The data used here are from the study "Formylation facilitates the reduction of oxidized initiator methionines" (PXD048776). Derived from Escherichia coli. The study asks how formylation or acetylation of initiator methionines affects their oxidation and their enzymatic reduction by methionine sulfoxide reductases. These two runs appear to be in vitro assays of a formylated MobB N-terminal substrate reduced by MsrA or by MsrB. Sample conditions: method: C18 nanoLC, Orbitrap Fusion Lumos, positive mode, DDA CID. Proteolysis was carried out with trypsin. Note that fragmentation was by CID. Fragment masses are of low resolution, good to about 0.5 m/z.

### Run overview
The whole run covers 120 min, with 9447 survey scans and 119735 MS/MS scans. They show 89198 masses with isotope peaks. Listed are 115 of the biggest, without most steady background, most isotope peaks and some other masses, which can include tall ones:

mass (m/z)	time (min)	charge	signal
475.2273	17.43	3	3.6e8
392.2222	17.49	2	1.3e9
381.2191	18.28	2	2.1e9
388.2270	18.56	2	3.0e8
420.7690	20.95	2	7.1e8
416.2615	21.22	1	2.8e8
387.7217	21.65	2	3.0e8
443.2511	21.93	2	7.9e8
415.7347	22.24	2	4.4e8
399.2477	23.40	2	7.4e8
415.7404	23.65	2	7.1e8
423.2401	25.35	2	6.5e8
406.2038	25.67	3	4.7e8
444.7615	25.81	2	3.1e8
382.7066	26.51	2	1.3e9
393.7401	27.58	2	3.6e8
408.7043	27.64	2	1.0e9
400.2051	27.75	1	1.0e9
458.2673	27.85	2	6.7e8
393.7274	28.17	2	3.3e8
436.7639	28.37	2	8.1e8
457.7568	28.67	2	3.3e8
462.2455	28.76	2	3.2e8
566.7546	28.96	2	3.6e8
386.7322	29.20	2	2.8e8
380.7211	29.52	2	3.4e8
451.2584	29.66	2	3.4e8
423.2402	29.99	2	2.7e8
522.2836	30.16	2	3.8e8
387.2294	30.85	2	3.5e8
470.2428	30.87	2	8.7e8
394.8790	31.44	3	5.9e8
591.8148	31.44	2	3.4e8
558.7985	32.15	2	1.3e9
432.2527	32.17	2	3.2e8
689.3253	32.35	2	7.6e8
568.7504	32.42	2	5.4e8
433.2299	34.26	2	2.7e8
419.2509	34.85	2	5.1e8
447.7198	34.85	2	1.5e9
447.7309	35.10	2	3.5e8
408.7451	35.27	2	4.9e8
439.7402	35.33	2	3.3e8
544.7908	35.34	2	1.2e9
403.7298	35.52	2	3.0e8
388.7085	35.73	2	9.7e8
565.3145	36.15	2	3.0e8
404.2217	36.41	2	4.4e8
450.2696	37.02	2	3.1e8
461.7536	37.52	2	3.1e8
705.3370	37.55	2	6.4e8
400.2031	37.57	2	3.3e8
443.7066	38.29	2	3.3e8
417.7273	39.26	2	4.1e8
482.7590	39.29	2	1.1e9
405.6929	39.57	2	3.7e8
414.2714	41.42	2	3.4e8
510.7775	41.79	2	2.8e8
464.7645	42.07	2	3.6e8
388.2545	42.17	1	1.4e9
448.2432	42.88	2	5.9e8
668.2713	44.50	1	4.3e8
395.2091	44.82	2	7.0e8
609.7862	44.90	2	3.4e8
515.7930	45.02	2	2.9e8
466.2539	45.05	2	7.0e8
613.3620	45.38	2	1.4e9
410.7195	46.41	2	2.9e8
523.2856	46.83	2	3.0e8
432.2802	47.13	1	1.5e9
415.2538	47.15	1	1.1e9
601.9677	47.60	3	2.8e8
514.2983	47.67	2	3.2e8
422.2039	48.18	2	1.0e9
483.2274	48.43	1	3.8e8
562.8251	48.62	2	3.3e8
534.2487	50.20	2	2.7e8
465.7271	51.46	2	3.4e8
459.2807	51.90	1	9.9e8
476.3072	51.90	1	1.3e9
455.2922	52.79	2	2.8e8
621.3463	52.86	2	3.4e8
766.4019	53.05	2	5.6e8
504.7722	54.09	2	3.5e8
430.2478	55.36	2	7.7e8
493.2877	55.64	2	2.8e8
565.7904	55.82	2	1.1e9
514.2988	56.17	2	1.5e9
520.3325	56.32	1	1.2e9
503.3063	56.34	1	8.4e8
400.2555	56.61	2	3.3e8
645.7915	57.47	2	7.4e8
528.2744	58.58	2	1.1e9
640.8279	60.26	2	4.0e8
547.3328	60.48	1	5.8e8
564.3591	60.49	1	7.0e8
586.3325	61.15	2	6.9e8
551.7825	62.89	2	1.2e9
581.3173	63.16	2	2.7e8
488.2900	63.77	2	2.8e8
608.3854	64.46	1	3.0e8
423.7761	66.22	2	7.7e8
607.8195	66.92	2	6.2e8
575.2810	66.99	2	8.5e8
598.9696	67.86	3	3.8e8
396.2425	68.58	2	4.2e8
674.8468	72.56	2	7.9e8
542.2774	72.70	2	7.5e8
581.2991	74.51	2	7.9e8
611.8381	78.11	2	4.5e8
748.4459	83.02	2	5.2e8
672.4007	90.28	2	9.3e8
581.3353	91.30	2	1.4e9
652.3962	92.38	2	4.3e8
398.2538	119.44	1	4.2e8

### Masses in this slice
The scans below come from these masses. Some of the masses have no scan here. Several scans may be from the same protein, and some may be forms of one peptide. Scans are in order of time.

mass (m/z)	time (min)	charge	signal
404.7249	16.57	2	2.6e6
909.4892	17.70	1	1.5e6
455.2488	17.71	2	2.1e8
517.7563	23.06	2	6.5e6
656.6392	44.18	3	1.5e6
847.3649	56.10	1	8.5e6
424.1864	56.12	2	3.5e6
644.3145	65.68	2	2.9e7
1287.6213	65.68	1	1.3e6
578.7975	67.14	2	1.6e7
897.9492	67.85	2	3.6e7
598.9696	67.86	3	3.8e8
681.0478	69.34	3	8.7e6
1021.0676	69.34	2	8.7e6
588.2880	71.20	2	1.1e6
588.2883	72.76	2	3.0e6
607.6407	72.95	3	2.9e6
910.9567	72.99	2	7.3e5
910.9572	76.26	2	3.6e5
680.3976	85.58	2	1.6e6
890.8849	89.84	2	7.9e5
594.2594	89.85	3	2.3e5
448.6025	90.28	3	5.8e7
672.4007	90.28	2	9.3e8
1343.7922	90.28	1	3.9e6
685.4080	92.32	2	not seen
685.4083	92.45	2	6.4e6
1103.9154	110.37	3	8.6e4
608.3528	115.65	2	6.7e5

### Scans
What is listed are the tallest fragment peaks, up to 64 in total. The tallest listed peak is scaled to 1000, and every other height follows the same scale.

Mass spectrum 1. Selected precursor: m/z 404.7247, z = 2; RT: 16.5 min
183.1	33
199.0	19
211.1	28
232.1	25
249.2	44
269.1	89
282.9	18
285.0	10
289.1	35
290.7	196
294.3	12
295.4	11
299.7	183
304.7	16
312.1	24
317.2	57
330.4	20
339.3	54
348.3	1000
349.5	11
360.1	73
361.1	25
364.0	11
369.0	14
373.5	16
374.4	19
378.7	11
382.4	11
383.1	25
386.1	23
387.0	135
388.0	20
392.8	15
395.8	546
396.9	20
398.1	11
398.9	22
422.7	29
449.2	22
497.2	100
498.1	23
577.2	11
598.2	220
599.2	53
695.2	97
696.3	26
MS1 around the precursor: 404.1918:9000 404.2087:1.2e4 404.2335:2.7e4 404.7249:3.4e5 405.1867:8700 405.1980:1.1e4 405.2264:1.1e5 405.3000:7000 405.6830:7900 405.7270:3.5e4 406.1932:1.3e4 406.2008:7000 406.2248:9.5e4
Ion assignments: 232.1 [y2 +GR] | 360.1 [y3 +Q] | 497.2 [y4 +H] | 249.2 [y4^2] | 598.2 [y5 +T] | 299.7 [y5^2] | 695.2 [y6 +P] | 348.3 [y6^2] | 211.1 [b2 +IP] | 312.1 [b3 +T] | 449.2 [b4 +H] | 290.7 [y5-18^2] | 183.1 [a2] | 395.8 [precursor-18^2] | 361.1 [y3 iso1] | 498.1 [y4 iso1] | 599.2 [y5 iso1] | 696.3 [y6 iso1]
Plausible peptides:
1. IPTHQGR (99%)

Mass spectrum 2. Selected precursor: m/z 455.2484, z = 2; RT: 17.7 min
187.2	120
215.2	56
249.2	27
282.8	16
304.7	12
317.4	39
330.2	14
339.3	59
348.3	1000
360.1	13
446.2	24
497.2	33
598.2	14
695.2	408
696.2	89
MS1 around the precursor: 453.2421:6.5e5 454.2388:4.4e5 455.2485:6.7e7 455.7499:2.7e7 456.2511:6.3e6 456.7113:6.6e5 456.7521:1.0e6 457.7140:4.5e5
Compared with scan 1, this peptide measures about 101.05 Da heavier. Recurring here: scan 1's y3, y4, y4^2, y6 and y6^2.
Ion assignments: 360.1 [y3 +QGR] | 497.2 [y4 +H] | 249.2 [y4^2] | 695.2 [y6 +PT] | 348.3 [y6^2] | 339.3 [y6-18^2] | 187.2 [a2] | 446.2 [precursor-18^2] | 696.2 [y6 iso1]
Plausible peptides:
1. TIPTHQGR (99%)

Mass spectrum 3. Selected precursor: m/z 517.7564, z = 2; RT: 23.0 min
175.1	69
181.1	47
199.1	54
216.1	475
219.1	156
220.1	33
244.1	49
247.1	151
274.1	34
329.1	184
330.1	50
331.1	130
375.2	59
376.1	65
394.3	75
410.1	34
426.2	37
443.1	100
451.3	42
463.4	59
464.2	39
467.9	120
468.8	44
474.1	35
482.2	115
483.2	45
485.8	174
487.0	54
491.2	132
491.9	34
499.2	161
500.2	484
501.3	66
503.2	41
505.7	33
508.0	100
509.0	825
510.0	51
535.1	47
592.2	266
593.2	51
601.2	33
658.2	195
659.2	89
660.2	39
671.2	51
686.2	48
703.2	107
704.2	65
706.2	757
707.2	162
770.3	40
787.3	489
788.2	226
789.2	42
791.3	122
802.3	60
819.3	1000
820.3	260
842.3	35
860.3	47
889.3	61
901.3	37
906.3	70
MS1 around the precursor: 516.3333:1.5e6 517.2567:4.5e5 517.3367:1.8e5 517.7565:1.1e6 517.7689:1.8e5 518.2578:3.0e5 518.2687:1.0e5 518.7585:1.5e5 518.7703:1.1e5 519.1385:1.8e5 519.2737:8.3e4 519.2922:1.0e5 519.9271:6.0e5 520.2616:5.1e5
Ion assignments: 175.1 [y1 +R] | 274.1 [y2 +V] | 375.2 [y3 +T] | 535.1 [y4 +C[Carbamidomethyl]] | 592.2 [y5 +G] | 706.2 [y6 +N] | 819.3 [y7 +I] | 410.1 [y7^2] | 216.1 [b2 +SQ] | 329.1 [b3 +I] | 443.1 [b4 +N] | 500.2 [b5 +G] | 660.2 [b6 +C[Carbamidomethyl]] | 860.3 [b8 +TV] | 802.3 [y7-17] | 199.1 [b2-17] | 426.2 [b4-17] | 482.2 [b5-18] | 842.3 [b8-18] | 509.0 [precursor-18^2] | 501.3 [b5 iso1] | 593.2 [y5 iso1] | 707.2 [y6 iso1] | 820.3 [y7 iso1]
Plausible peptides:
1. SQINGC[Carbamidomethyl]TVR (99%)

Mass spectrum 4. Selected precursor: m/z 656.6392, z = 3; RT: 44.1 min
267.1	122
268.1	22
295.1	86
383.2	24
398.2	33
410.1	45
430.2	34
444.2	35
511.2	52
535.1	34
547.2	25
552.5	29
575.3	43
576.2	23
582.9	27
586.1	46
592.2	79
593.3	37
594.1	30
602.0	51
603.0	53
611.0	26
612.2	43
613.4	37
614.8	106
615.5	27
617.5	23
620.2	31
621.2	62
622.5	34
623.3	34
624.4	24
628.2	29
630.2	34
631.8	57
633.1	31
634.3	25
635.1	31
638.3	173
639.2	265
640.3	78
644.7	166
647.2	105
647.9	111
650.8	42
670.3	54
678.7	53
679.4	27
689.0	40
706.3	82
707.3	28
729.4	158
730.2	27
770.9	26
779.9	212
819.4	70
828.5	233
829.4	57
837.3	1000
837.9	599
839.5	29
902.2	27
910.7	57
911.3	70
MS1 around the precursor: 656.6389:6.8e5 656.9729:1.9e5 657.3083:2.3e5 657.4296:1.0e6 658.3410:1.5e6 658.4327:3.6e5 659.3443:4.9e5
Compared with scan 3, the neutral mass is about 933.40 Da heavier. The peaks in common include that scan's y5, y6 and y7.
Ion assignments: 592.2 [y5] | 706.3 [y6 +N] | 819.4 [y7 +I] | 614.8 [y11^2] | 729.4 [y13^2 +TQ] | 779.9 [y14^2 +T] | 837.3 [y15^2 +D] | 295.1 [b2 +FF] | 612.2 [b5 +DTT] | 828.5 [y15-18^2] | 267.1 [a2] | 593.3 [y5 iso1] | 707.3 [y6 iso1]
Plausible peptides:
1. FFDTTQGHSQINGC[Carbamidomethyl]TVR (99%)

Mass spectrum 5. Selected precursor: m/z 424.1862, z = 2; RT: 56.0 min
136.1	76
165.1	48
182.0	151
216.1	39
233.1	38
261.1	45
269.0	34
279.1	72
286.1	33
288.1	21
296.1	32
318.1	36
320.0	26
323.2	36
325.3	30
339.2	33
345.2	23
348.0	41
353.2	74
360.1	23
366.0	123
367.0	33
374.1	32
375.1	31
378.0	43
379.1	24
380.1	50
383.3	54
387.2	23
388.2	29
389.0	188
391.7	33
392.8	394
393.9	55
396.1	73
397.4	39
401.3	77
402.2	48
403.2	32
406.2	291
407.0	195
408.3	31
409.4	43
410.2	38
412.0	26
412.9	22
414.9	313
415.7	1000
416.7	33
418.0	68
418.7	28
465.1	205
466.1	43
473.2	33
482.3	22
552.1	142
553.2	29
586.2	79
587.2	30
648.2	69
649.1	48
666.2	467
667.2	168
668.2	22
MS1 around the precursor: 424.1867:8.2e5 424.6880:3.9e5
Ion assignments: 182.0 [y1 +Y] | 296.1 [y2 +N] | 318.1 [b3 +M[Oxidation]VA] | 465.1 [b4 +F] | 552.1 [b5 +S] | 666.2 [b6 +N] | 366.0 [y3-17] | 648.2 [b6-18] | 414.9 [precursor-18^2] | 136.1 [immonium Y] | 367.0 [y3-17 iso1] | 466.1 [b4 iso1] | 553.2 [b5 iso1] | 667.2 [b6 iso1]
Plausible peptides:
1. M[Oxidation]VAFSNY (90%)

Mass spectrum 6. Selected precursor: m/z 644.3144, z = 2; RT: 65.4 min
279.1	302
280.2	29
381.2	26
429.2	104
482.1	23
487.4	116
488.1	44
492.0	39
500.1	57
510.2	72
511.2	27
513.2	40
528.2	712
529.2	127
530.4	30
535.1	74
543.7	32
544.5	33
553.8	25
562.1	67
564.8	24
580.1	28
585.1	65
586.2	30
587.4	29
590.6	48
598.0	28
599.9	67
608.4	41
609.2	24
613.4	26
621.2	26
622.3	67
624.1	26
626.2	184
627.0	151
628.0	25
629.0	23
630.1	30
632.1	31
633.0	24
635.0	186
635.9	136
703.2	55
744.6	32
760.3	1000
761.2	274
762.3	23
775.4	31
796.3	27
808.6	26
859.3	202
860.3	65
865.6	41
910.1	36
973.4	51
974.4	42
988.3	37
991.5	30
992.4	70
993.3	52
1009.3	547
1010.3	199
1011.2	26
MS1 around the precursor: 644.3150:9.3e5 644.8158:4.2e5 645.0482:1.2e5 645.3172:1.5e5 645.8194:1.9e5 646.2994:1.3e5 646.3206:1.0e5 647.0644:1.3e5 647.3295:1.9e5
Ion assignments: 279.1 [y2 +PY] | 703.2 [y6] | 760.3 [y7 +G] | 859.3 [y8 +V] | 988.3 [y9 +E] | 429.2 [b4] | 528.2 [b5 +V] | 585.1 [b6 +G] | 796.3 [b8 +PN] | 1009.3 [b10 +NV] | 510.2 [b5-18] | 992.4 [b10-17] | 500.1 [a5] | 635.0 [precursor-18^2] | 511.2 [b5-18 iso1] | 529.2 [b5 iso1] | 586.2 [b6 iso1] | 761.2 [y7 iso1] | 860.3 [y8 iso1] | 993.3 [b10-17 iso1] | 1010.3 [b10 iso1]
Plausible peptides:
1. GIEEVGPNNVPY (99%)

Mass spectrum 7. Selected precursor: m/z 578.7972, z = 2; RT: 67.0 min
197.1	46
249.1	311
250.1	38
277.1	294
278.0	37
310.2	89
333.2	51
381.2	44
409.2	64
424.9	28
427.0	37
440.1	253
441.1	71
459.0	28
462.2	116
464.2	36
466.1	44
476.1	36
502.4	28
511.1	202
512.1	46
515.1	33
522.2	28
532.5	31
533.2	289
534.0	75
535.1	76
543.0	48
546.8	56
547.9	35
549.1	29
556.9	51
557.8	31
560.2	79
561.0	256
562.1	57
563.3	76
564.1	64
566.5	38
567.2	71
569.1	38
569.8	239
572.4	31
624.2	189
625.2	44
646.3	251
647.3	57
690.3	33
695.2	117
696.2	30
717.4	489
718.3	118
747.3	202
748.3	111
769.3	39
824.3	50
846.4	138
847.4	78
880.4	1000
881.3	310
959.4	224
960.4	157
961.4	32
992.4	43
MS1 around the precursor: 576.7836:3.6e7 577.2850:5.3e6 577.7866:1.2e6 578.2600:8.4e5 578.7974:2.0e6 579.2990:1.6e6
Ion assignments: 333.2 [y3 +SVK] | 462.2 [y4 +E] | 533.2 [y5 +A] | 646.3 [y6 +L] | 717.4 [y7 +A] | 880.4 [y8 +Y] | 522.2 [y9^2 +Y] | 277.1 [b2 +[Delta:H(2)C(2)]-SY] | 440.1 [b3 +Y] | 511.1 [b4 +A] | 624.2 [b5 +L] | 695.2 [b6 +A] | 824.3 [b7 +E] | 515.1 [y5-18] | 992.4 [b9-18] | 249.1 [a2] | 569.8 [precursor-18^2] | 441.1 [b3 iso1] | 512.1 [b4 iso1] | 534.0 [y5 iso1] | 625.2 [b5 iso1] | 647.3 [y6 iso1] | 696.2 [b6 iso1] | 718.3 [y7 iso1] | 881.3 [y8 iso1]
Plausible peptides:
1. [Delta:H(2)C(2)]-SYYALAESVK (85%)

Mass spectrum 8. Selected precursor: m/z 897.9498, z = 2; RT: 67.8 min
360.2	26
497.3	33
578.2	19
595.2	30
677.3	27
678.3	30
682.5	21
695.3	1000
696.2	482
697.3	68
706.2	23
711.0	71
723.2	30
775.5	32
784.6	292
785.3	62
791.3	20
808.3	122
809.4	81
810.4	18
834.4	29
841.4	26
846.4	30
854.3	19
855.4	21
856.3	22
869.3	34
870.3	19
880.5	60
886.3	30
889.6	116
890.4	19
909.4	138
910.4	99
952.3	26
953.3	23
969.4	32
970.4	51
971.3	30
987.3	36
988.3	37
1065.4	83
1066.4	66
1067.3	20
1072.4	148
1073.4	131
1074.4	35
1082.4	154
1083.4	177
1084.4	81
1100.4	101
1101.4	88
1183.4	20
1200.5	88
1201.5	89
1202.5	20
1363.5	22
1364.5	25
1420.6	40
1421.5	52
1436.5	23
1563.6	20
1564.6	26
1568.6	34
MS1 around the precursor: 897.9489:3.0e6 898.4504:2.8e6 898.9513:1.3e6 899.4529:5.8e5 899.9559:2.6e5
Compared with scan 2, this peptide measures about 885.40 Da heavier. The peaks in common include that scan's y3, y4 and y6.
Ion assignments: 360.2 [y3 +QGR] | 497.3 [y4 +H] | 695.3 [y6 +PT] | 808.3 [y7 +I] | 909.4 [y8 +T] | 1072.4 [y9 +Y] | 1200.5 [y10 +Q] | 1363.5 [y11 +Y] | 1420.6 [y12 +G] | 784.6 [y13^2 +F] | 595.2 [b5] | 723.2 [b6 +Q] | 886.3 [b7 +Y] | 987.3 [b8 +T] | 1100.4 [b9 +I] | 1563.6 [b13] | 677.3 [y6-18] | 678.3 [y6-17] | 791.3 [y7-17] | 1183.4 [y10-17] | 578.2 [b5-17] | 706.2 [b6-17] | 869.3 [b7-17] | 969.4 [b8-18] | 970.4 [b8-17] | 1082.4 [b9-18] | 1083.4 [b9-17] | 889.6 [precursor-17^2] | 696.2 [y6 iso1] | 809.4 [y7 iso1] | 870.3 [b7-17 iso1] | 910.4 [y8 iso1] | 971.3 [b8-17 iso1] | 1084.4 [b9-17 iso1] | 1101.4 [b9 iso1]
Plausible peptides:
1. NIFGYQYTIPTHQGR (99%)

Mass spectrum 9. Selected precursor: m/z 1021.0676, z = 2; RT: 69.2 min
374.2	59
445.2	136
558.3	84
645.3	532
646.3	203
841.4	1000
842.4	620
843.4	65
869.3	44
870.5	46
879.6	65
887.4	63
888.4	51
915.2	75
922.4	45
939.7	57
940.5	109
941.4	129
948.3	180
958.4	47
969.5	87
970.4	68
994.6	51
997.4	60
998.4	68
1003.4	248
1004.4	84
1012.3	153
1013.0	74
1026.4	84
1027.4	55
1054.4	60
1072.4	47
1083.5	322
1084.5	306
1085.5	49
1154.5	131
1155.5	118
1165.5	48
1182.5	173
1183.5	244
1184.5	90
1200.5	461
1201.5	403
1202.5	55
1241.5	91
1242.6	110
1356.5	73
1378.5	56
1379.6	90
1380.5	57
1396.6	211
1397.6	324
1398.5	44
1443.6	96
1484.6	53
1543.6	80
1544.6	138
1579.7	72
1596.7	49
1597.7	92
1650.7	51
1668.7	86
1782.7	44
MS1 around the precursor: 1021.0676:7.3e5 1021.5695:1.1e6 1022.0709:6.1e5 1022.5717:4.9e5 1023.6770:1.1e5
Ion assignments: 374.2 [y3 +NLK] | 445.2 [y4 +A] | 558.3 [y5 +L] | 645.3 [y6 +S] | 841.4 [y8 +PV] | 969.5 [y9 +Q] | 1026.4 [y10 +G] | 1083.5 [y11 +G] | 1154.5 [y12 +A] | 1241.5 [y13 +S] | 1543.6 [y16 +TSN] | 879.6 [y18^2 +TI] | 887.4 [b9] | 958.4 [b10 +A] | 1072.4 [b12 +GG] | 1200.5 [b13 +Q] | 1396.6 [b15 +PV] | 1596.7 [b17 +SL] | 869.3 [b9-18] | 870.5 [b9-17] | 940.5 [b10-18] | 941.4 [b10-17] | 997.4 [b11-18] | 998.4 [b11-17] | 1054.4 [b12-18] | 1182.5 [b13-18] | 1183.5 [b13-17] | 1378.5 [b15-18] | 1379.6 [b15-17] | 1579.7 [b17-17] | 1650.7 [b18-17] | 646.3 [y6 iso1] | 842.4 [y8 iso1] | 970.4 [y9 iso1] | 1027.4 [y10 iso1] | 1155.5 [y12 iso1] | 1184.5 [b13-17 iso1] | 1201.5 [b13 iso1] | 1380.5 [b15-17 iso1]
Plausible peptides:
1. IVATITSNSAGGQPVSLANLK (99%)

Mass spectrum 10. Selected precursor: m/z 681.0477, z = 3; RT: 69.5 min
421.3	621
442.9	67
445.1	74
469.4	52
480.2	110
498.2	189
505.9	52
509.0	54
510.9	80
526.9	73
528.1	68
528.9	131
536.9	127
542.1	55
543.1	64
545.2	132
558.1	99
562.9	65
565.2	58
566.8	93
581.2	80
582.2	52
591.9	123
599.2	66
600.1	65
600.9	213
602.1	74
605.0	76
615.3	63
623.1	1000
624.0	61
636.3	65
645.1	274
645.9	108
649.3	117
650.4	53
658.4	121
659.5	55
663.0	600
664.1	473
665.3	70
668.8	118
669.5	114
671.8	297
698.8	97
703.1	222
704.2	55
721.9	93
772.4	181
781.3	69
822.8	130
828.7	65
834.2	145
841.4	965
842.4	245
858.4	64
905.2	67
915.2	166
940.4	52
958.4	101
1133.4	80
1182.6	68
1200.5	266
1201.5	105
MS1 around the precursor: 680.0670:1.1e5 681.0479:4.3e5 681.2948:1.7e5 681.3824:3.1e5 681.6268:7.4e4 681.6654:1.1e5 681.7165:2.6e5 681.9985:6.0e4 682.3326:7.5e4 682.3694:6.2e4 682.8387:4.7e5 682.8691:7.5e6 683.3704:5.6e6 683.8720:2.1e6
The same neutral mass as scan 9, in a different charge state and at about the same time. The peaks in common include scan 9's b10, b13, y4, y5, y6 and y8.
Ion assignments: 445.1 [y4] | 558.1 [y5 +L] | 645.1 [y6 +S] | 841.4 [y8 +PV] | 421.3 [y8^2] | 542.1 [y11^2 +GGQ] | 721.9 [y15^2] | 915.2 [y19^2] | 498.2 [b5] | 599.2 [b6 +T] | 958.4 [b10] | 536.9 [b12^2 +GG] | 1200.5 [b13 +Q] | 600.9 [b13^2] | 649.3 [b14^2 +P] | 698.8 [b15^2 +V] | 834.2 [b18^2 +SLA] | 581.2 [b6-18] | 940.4 [b10-18] | 1182.6 [b13-18] | 591.9 [b13-18^2] | 658.4 [a7] | 480.2 [b5-18 or b10^2] | 772.4 [y16^2 or a8] | 645.9 [y6 iso1] | 842.4 [y8 iso1] | 1201.5 [b13 iso1]
Plausible peptides:
1. IVATITSNSAGGQPVSLANLK (90%)

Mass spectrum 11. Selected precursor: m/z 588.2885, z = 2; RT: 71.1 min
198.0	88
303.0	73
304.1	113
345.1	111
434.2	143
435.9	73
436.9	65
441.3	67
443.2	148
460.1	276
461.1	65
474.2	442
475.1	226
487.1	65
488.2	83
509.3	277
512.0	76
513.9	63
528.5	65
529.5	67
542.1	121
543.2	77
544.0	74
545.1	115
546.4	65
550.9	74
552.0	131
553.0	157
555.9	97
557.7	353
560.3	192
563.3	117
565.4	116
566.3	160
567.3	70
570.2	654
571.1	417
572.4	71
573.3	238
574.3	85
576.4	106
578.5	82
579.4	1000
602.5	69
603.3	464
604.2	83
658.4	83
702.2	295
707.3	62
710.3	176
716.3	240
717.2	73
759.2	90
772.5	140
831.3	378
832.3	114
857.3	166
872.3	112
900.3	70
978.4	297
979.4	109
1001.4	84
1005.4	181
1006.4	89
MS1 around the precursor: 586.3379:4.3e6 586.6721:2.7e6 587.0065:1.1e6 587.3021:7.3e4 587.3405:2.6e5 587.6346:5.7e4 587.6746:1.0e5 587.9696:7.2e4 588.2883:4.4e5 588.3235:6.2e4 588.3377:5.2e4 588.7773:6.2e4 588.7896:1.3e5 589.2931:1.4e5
Ion assignments: 304.1 [y2 +ER] | 474.2 [y4 +GL] | 603.3 [y5 +E] | 716.3 [y6 +L] | 831.3 [y7 +D] | 978.4 [y8 +F] | 198.0 [b2 +[Delta:H(2)C(2)]-GN] | 345.1 [b3 +F] | 460.1 [b4 +D] | 573.3 [b5 +L] | 702.2 [b6 +E] | 759.2 [b7 +G] | 872.3 [b8 +L] | 1001.4 [b9 +E] | 443.2 [b4-17] | 579.4 [precursor-18^2] | 461.1 [b4 iso1] | 574.3 [b5 iso1] | 604.2 [y5 iso1] | 717.2 [y6 iso1] | 832.3 [y7 iso1] | 979.4 [y8 iso1]
Plausible peptides:
1. [Delta:H(2)C(2)]-GNFDLEGLER (85%)

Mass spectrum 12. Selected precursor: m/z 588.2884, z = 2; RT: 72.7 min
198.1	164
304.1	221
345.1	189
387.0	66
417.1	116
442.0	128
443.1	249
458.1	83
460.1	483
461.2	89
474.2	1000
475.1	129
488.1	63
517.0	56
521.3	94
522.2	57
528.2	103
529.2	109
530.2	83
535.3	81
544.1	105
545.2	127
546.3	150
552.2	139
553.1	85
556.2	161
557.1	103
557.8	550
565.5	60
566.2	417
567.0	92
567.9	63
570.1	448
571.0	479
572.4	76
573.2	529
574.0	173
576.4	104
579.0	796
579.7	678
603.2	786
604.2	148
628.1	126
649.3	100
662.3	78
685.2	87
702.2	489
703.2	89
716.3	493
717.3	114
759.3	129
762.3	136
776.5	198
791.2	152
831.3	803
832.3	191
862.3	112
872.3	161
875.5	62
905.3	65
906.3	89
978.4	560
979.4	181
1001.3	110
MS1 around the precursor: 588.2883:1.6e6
The same precursor as scan 11, but 2 min later. Shared peaks include that scan's b8, b9, y2, y4, y5, y6, y7 and y8.
Ion assignments: 304.1 [y2 +ER] | 417.1 [y3 +L] | 474.2 [y4 +G] | 603.2 [y5 +E] | 716.3 [y6 +L] | 831.3 [y7 +D] | 978.4 [y8 +F] | 198.1 [b2 +[Delta:H(2)C(2)]-GN] | 345.1 [b3 +F] | 460.1 [b4 +D] | 573.2 [b5 +L] | 702.2 [b6 +E] | 759.3 [b7 +G] | 872.3 [b8 +L] | 1001.3 [b9 +E] | 443.1 [b4-17] | 556.2 [b5-17] | 685.2 [b6-17] | 545.2 [a5] | 579.0 [precursor-18^2] | 461.2 [b4 iso1] | 475.1 [y4 iso1] | 574.0 [b5 iso1] | 604.2 [y5 iso1] | 703.2 [b6 iso1] | 717.3 [y6 iso1] | 832.3 [y7 iso1] | 979.4 [y8 iso1]
Plausible peptides:
1. [Delta:H(2)C(2)]-GNFDLEGLER (85%)

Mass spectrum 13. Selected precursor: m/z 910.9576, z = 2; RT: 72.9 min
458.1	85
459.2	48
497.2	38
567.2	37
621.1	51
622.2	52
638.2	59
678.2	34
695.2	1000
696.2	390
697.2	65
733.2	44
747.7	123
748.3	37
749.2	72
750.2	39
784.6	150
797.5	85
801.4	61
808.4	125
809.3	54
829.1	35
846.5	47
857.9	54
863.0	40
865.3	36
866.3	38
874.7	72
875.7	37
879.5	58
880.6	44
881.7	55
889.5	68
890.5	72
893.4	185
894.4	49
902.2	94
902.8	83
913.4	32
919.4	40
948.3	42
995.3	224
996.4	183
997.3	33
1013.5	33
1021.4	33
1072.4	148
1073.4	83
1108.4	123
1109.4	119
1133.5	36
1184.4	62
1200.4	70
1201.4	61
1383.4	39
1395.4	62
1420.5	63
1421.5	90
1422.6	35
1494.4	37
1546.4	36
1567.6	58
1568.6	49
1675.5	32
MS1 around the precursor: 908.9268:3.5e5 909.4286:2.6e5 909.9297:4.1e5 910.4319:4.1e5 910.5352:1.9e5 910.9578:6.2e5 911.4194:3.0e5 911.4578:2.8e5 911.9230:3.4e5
Relative to scan 8, this peptide measures about 26.02 Da heavier. Recurring here: that scan's y4, y6, y7, y9, y10, y12 and y13^2. Shifted by that mass: that scan's b5 to 621.1, b6 to 749.2, b8 to 1013.5.
Ion assignments: 497.2 [y4] | 695.2 [y6 +PT] | 808.4 [y7 +I] | 1072.4 [y9 +YT] | 1200.4 [y10 +Q] | 1420.5 [y12 +GY] | 1567.6 [y13 +F] | 784.6 [y13^2] | 458.1 [b4] | 621.1 [b5 +Y] | 749.2 [b6 +Q] | 1013.5 [b8 +YT] | 678.2 [y6-17] | 995.3 [b8-18] | 1108.4 [b9-18] | 902.2 [precursor-18^2] | 902.8 [precursor-17^2] | 696.2 [y6 iso1] | 750.2 [b6 iso1] | 809.3 [y7 iso1] | 1073.4 [y9 iso1] | 1201.4 [y10 iso1] | 1568.6 [y13 iso1]
Plausible peptides:
1. [Delta:H(2)C(2)]-NIFGYQYTIPTHQGR (85%)

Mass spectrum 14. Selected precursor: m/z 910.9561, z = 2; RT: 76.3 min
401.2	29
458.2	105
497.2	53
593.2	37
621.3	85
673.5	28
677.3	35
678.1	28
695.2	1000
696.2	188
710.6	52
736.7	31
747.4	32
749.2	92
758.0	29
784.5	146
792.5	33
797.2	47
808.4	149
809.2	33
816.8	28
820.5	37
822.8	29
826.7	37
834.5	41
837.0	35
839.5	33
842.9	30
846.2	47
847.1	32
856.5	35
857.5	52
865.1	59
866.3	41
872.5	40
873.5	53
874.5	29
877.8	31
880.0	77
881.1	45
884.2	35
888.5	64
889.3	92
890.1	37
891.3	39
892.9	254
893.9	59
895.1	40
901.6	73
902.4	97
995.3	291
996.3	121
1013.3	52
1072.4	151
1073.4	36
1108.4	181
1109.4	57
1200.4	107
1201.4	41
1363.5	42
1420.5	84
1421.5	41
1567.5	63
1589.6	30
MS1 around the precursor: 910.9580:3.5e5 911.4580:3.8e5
Same precursor as scan 13, but 3 min later. The peaks in common include scan 13's b8, y4, y6, y7, y9, y10, y12 and y13^2.
Ion assignments: 497.2 [y4] | 695.2 [y6 +PT] | 808.4 [y7 +I] | 1072.4 [y9 +YT] | 1200.4 [y10 +Q] | 1363.5 [y11 +Y] | 1420.5 [y12 +G] | 784.5 [y13^2 +F] | 401.2 [b3 +[Delta:H(2)C(2)]-NIF] | 458.2 [b4 +G] | 621.3 [b5 +Y] | 749.2 [b6 +Q] | 1013.3 [b8 +YT] | 1589.6 [b13] | 677.3 [y6-18] | 891.3 [y8-18] | 995.3 [b8-18] | 1108.4 [b9-18] | 593.2 [a5] | 696.2 [y6 iso1] | 809.2 [y7 iso1] | 996.3 [b8-18 iso1] | 1073.4 [y9 iso1] | 1201.4 [y10 iso1] | 1421.5 [y12 iso1]
Plausible peptides:
1. [Delta:H(2)C(2)]-NIFGYQYTIPTHQGR (85%)

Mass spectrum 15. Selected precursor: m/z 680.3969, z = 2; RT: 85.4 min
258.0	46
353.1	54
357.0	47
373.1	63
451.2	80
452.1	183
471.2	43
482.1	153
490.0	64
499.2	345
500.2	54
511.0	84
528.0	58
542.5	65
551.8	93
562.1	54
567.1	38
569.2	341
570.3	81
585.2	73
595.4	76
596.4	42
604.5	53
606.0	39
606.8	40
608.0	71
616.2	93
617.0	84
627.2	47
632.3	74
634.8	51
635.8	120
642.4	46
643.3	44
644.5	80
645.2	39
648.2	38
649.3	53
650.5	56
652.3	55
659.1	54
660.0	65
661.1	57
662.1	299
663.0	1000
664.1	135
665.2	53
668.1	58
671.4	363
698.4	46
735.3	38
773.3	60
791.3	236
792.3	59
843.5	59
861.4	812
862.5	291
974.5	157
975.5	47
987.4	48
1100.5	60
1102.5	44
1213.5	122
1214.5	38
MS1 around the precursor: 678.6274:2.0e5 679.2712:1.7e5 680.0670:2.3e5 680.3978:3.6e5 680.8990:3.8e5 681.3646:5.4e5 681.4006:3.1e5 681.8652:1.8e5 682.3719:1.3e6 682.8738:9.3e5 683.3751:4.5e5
Ion assignments: no ion series assigned
Plausible peptides: no confident match

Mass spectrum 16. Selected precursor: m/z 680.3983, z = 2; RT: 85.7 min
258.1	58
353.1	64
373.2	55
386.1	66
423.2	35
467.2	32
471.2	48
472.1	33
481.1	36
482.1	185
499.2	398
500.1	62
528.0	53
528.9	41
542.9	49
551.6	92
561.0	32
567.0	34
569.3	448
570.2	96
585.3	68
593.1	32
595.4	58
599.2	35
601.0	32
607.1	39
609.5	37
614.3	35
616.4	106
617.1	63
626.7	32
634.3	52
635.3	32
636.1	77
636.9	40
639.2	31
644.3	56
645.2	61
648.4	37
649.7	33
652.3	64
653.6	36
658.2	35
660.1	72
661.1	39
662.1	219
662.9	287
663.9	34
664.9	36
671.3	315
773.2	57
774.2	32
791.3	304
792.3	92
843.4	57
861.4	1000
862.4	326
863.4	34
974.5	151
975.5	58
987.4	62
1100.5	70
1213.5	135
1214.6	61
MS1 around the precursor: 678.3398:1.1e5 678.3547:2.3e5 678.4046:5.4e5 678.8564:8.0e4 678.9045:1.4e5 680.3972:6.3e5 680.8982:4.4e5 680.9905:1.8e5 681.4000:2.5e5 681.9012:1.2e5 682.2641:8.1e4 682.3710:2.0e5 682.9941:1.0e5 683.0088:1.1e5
Ion assignments: no ion series assigned
Plausible peptides: not identified

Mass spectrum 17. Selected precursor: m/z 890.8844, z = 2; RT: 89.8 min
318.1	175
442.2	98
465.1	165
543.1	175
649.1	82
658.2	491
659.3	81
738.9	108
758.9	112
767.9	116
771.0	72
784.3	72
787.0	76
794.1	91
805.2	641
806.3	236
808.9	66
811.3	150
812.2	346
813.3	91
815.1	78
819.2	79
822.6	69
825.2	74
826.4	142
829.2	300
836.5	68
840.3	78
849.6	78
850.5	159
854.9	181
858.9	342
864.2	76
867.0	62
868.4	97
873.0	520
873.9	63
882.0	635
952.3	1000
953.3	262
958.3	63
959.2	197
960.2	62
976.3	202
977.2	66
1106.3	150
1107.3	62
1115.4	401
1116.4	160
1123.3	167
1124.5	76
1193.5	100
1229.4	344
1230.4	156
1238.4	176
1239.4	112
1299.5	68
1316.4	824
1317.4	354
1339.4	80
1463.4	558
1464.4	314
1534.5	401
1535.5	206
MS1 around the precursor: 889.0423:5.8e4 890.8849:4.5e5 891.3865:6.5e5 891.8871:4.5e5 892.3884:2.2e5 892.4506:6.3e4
Relative to scan 5, this peptide measures about 933.40 Da heavier. Shared peaks include that scan's b3 and b4. Moved by the same mass: that scan's y1 to 1115.4 (y9 here), y2 to 1229.4 (y10 here).
Ion assignments: 442.2 [y4] | 543.1 [y5 +T] | 658.2 [y6 +D] | 805.2 [y7 +F] | 952.3 [y8 +F] | 1115.4 [y9 +Y] | 1229.4 [y10 +N] | 1316.4 [y11 +S] | 1463.4 [y12 +F] | 1534.5 [y13 +A] | 767.9 [y13^2] | 318.1 [b3 +M[Oxidation]VA] | 465.1 [b4 +F] | 829.2 [b7 +SNY] | 976.3 [b8 +F] | 1123.3 [b9 +F] | 1238.4 [b10 +D] | 1339.4 [b11 +T] | 1299.5 [y11-17] | 758.9 [y13-18^2] | 649.1 [b6-17] | 811.3 [b7-18] | 812.2 [b7-17] | 958.3 [b8-18] | 959.2 [b8-17] | 1106.3 [b9-17] | 882.0 [precursor-18^2] | 659.3 [y6 iso1] | 806.3 [y7 iso1] | 813.3 [b7-17 iso1] | 953.3 [y8 iso1] | 960.2 [b8-17 iso1] | 977.2 [b8 iso1] | 1107.3 [b9-17 iso1] | 1116.4 [y9 iso1] | 1124.5 [b9 iso1] | 1230.4 [y10 iso1] | 1239.4 [b10 iso1] | 1317.4 [y11 iso1] | 1464.4 [y12 iso1] | 1535.5 [y13 iso1]
Plausible peptides:
1. M[Oxidation]VAFSNYFFDTTQGH (99%)

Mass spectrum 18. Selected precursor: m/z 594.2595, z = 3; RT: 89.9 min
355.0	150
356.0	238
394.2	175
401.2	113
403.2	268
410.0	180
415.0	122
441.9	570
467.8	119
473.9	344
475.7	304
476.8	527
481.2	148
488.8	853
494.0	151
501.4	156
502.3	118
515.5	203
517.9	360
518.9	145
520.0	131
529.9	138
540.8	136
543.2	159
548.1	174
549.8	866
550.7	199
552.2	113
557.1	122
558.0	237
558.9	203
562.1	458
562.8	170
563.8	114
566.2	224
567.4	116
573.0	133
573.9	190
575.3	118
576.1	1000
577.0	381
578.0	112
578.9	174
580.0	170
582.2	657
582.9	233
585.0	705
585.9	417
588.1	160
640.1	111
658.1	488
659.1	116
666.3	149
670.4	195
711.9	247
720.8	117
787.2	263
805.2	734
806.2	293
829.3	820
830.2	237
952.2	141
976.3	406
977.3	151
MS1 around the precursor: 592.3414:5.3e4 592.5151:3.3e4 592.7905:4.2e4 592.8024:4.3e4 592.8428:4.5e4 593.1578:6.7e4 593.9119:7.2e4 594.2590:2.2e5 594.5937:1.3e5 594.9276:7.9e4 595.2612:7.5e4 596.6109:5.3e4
The same neutral mass as scan 17, at another charge and at about the same time. Shared peaks include scan 17's b7, b8, y5, y6, y7 and y8.
Ion assignments: 543.2 [y5] | 658.1 [y6 +D] | 805.2 [y7 +F] | 403.2 [y7^2] | 952.2 [y8 +F] | 476.8 [y8^2] | 552.2 [b5] | 666.3 [b6 +N] | 829.3 [b7 +Y] | 415.0 [b7^2] | 976.3 [b8 +F] | 488.8 [b8^2] | 562.1 [b9^2 +F] | 670.4 [b11^2 +DT] | 720.8 [b12^2 +T] | 640.1 [y6-18] | 711.9 [b12-18^2] | 659.1 [y6 iso1] | 806.2 [y7 iso1] | 830.2 [b7 iso1] | 977.3 [b8 iso1]
Plausible peptides:
1. M[Oxidation]VAFSNYFFDTTQGH (99%)

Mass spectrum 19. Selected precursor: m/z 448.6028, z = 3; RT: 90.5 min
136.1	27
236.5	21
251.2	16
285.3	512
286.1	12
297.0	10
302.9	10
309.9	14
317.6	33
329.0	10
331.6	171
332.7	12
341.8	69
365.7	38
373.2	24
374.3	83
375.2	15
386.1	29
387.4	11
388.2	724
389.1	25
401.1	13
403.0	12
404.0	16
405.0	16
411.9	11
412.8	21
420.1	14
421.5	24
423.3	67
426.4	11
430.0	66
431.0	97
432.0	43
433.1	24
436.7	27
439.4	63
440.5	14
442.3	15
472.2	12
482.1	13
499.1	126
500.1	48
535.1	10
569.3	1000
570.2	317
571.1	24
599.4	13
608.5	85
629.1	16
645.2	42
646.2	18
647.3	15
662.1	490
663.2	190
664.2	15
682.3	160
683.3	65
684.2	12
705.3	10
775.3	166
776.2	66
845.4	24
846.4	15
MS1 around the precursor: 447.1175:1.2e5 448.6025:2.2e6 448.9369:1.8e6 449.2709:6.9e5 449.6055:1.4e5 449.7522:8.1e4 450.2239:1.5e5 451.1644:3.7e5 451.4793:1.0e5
Ion assignments: 373.2 [y3 +LIK] | 236.5 [y4^2 +V] | 569.3 [y5 +P] | 285.3 [y5^2] | 682.3 [y6 +I] | 341.8 [y6^2] | 845.4 [y7 +Y] | 423.3 [y7^2] | 608.5 [y10^2 +EQI] | 386.1 [b4] | 499.1 [b5 +I] | 662.1 [b6 +Y] | 331.6 [b6^2] | 775.3 [b7 +I] | 388.2 [b7^2] | 436.7 [b8^2 +P] | 645.2 [b6-17] | 136.1 [immonium Y] | 500.1 [b5 iso1] | 570.2 [y5 iso1] | 646.2 [b6-17 iso1] | 663.2 [b6 iso1] | 683.3 [y6 iso1] | 776.2 [b7 iso1] | 846.4 [y7 iso1]
Plausible peptides:
1. GAEQIYIPVLIK (99%)

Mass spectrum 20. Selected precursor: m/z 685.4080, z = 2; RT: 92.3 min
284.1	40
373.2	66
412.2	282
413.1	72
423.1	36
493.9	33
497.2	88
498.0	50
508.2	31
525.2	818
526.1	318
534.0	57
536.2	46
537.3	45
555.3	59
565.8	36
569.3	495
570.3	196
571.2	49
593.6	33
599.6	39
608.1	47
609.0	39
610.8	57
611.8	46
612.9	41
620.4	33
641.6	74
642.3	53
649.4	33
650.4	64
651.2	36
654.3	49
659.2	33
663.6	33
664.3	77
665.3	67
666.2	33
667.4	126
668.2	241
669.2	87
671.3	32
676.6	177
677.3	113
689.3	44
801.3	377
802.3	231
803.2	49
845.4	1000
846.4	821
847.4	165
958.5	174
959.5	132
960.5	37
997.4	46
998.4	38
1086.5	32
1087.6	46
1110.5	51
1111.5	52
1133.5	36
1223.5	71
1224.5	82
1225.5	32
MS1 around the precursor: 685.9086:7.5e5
Relative to scan 19, this peptide measures about 26.01 Da heavier. The peaks in common include that scan's y3, y5, y7 and y7^2. Shifted by that mass: that scan's b4 to 412.2, b5 to 525.2, b7 to 801.3.
Ion assignments: 373.2 [y3 +LIK] | 569.3 [y5 +PV] | 845.4 [y7 +YI] | 423.1 [y7^2] | 958.5 [y8 +I] | 1086.5 [y9 +Q] | 284.1 [b3 +[Delta:H(2)C(2)]-GAE] | 412.2 [b4 +Q] | 525.2 [b5 +I] | 801.3 [b7 +YI] | 997.4 [b9 +PV] | 1110.5 [b10 +L] | 1223.5 [b11 +I] | 508.2 [b5-17] | 671.3 [b6-17] | 497.2 [a5] | 676.6 [precursor-18^2] | 677.3 [precursor-17^2] | 413.1 [b4 iso1] | 526.1 [b5 iso1] | 570.3 [y5 iso1] | 802.3 [b7 iso1] | 959.5 [y8 iso1]
Plausible peptides:
1. [Delta:H(2)C(2)]-GAEQIYIPVLIK (90%)

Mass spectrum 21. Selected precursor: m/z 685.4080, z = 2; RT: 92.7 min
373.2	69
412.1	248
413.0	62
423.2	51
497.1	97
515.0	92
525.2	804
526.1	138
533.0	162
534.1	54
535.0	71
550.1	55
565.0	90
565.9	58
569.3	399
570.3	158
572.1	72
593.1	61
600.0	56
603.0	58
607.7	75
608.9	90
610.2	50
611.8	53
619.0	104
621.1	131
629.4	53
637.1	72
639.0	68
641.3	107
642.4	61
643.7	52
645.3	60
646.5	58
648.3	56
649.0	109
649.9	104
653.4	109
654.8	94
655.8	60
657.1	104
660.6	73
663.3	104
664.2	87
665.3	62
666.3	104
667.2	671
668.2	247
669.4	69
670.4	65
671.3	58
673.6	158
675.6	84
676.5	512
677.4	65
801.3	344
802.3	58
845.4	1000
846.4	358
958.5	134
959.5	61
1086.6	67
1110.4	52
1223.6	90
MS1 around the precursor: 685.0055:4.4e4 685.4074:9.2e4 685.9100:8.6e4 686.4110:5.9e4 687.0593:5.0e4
Same precursor as scan 20 and at about the same time. The peaks in common include scan 20's b10, b11, y3, y5, y7, y7^2, y8 and y9.
Ion assignments: 373.2 [y3 +LIK] | 569.3 [y5 +PV] | 845.4 [y7 +YI] | 423.2 [y7^2] | 958.5 [y8 +I] | 1086.6 [y9 +Q] | 412.1 [b4] | 525.2 [b5 +I] | 801.3 [b7 +YI] | 1110.4 [b10 +PVL] | 1223.6 [b11 +I] | 676.5 [precursor-18^2] | 413.0 [b4 iso1] | 526.1 [b5 iso1] | 570.3 [y5 iso1] | 802.3 [b7 iso1] | 846.4 [y7 iso1] | 959.5 [y8 iso1]
Plausible peptides:
1. [Delta:H(2)C(2)]-GAEQIYIPVLIK (75%)

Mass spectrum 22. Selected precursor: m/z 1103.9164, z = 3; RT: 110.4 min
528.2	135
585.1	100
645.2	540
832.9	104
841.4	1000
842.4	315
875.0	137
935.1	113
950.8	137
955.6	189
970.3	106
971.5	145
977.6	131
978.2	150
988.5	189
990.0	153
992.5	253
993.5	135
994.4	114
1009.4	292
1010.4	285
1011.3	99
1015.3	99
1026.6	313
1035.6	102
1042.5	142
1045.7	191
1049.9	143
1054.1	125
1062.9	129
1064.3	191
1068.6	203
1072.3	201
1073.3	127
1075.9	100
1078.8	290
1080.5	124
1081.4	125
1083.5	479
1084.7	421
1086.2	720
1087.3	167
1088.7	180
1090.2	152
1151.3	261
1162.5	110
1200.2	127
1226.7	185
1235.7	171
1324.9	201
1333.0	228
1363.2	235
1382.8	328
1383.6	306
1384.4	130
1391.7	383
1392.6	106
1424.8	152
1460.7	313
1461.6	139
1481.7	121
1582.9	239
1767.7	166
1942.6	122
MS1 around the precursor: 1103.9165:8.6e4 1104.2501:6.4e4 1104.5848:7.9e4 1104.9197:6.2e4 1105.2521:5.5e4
Relative to scan 10, this peptide measures about 1268.61 Da heavier. The peaks in common include that scan's y6 and y8. Shifted by that mass, divided by the ion's charge: that scan's b15^2 to 1333.0 (b27^2 here).
Ion assignments: 645.2 [y6] | 841.4 [y8 +PV] | 1026.6 [y10 +GQ] | 1083.5 [y11 +G] | 1151.3 [y23^2] | 1363.2 [y27^2] | 1391.7 [y28^2 +G] | 528.2 [b5] | 585.1 [b6 +G] | 1009.4 [b10] | 1481.7 [b14] | 978.2 [b19^2] | 1078.8 [b21^2 +NS] | 1333.0 [b27^2] | 992.5 [b10-17] | 875.0 [b17-18^2] | 1382.8 [b13 or y28-18^2] | 842.4 [y8 iso1] | 993.5 [b10-17 iso1]
Plausible peptides:
1. GIEEVGPNNVPYIVATITSNSAGGQPVSLANLK (90%)

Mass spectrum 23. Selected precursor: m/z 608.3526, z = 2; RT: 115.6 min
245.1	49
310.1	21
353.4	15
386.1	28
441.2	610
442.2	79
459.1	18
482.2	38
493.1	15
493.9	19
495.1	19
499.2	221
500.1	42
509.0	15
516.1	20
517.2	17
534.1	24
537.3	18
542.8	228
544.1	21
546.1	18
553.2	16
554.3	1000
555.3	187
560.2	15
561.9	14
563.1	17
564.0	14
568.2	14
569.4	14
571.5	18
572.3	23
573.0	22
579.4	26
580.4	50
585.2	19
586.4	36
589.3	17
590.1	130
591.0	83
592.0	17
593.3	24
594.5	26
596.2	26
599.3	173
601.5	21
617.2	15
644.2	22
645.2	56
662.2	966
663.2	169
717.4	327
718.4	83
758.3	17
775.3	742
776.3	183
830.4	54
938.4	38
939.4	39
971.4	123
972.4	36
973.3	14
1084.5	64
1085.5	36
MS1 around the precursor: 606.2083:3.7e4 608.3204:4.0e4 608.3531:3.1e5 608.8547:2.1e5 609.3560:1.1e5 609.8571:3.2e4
Relative to scan 19, the neutral mass is about 128.10 Da lighter. The peaks in common include scan 19's b4, b5, b6 and b7. Shifted by that mass: that scan's y3 to 245.1 (y2 here), y5 to 441.2 (y4 here), y6 to 554.3 (y5 here), y7 to 717.4 (y6 here).
Ion assignments: 245.1 [y2 +LI] | 441.2 [y4 +PV] | 554.3 [y5 +I] | 717.4 [y6 +Y] | 830.4 [y7 +I] | 386.1 [b4] | 499.2 [b5 +I] | 662.2 [b6 +Y] | 775.3 [b7 +I] | 971.4 [b9 +PV] | 1084.5 [b10 +L] | 482.2 [b5-17] | 644.2 [b6-18] | 645.2 [b6-17] | 599.3 [precursor-18^2] | 442.2 [y4 iso1] | 500.1 [b5 iso1] | 555.3 [y5 iso1] | 663.2 [b6 iso1] | 718.4 [y6 iso1] | 776.3 [b7 iso1] | 972.4 [b9 iso1] | 1085.5 [b10 iso1]
Plausible peptides:
1. GAEQIYIPVLI (99%)

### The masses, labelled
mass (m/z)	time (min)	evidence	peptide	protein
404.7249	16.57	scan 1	IPTHQGR	tnaA
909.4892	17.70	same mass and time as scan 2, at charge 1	TIPTHQGR	tnaA
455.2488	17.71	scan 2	TIPTHQGR	tnaA
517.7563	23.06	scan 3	SQINGC[Carbamidomethyl]TVR	tnaA
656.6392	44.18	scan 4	FFDTTQGHSQINGC[Carbamidomethyl]TVR	tnaA
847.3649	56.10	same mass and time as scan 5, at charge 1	M[Oxidation]VAFSNY	tnaA
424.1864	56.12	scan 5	M[Oxidation]VAFSNY	tnaA
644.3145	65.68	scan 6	GIEEVGPNNVPY	tnaA
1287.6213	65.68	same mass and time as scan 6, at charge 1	GIEEVGPNNVPY	tnaA
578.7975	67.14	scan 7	[Delta:H(2)C(2)]-SYYALAESVK	tnaA
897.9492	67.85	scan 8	NIFGYQYTIPTHQGR	tnaA
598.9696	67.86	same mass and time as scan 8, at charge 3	NIFGYQYTIPTHQGR	tnaA
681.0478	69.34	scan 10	IVATITSNSAGGQPVSLANLK	tnaA
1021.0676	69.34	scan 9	IVATITSNSAGGQPVSLANLK	tnaA
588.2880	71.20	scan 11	[Delta:H(2)C(2)]-GNFDLEGLER	tnaA
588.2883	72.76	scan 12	[Delta:H(2)C(2)]-GNFDLEGLER	tnaA
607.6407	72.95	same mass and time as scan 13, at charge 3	[Delta:H(2)C(2)]-NIFGYQYTIPTHQGR	tnaA
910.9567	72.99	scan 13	[Delta:H(2)C(2)]-NIFGYQYTIPTHQGR	tnaA
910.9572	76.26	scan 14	[Delta:H(2)C(2)]-NIFGYQYTIPTHQGR	tnaA
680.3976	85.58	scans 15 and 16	unknown	-
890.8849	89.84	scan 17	M[Oxidation]VAFSNYFFDTTQGH	tnaA
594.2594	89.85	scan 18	M[Oxidation]VAFSNYFFDTTQGH	tnaA
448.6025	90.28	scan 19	GAEQIYIPVLIK	tnaA
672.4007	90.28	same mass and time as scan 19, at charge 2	GAEQIYIPVLIK	tnaA
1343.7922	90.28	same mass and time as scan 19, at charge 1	GAEQIYIPVLIK	tnaA
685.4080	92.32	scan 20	[Delta:H(2)C(2)]-GAEQIYIPVLIK	tnaA
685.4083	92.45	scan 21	[Delta:H(2)C(2)]-GAEQIYIPVLIK (uncertain)	tnaA, if the peptide is right
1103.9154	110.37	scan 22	GIEEVGPNNVPYIVATITSNSAGGQPVSLANLK	tnaA
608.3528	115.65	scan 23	GAEQIYIPVLI	tnaA

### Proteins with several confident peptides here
- Scans 1, 2, 3, 4, 5, 6, 7, 8, 9, 10, 11, 12, 13, 14, 17, 18, 19, 20, 22 and 23: 14 peptides of Tryptophanase (tnaA, P0A853). These scans cover residues 79-115, 128-151 and 169-211 of its 471 residues. Scan 21 may belong here too.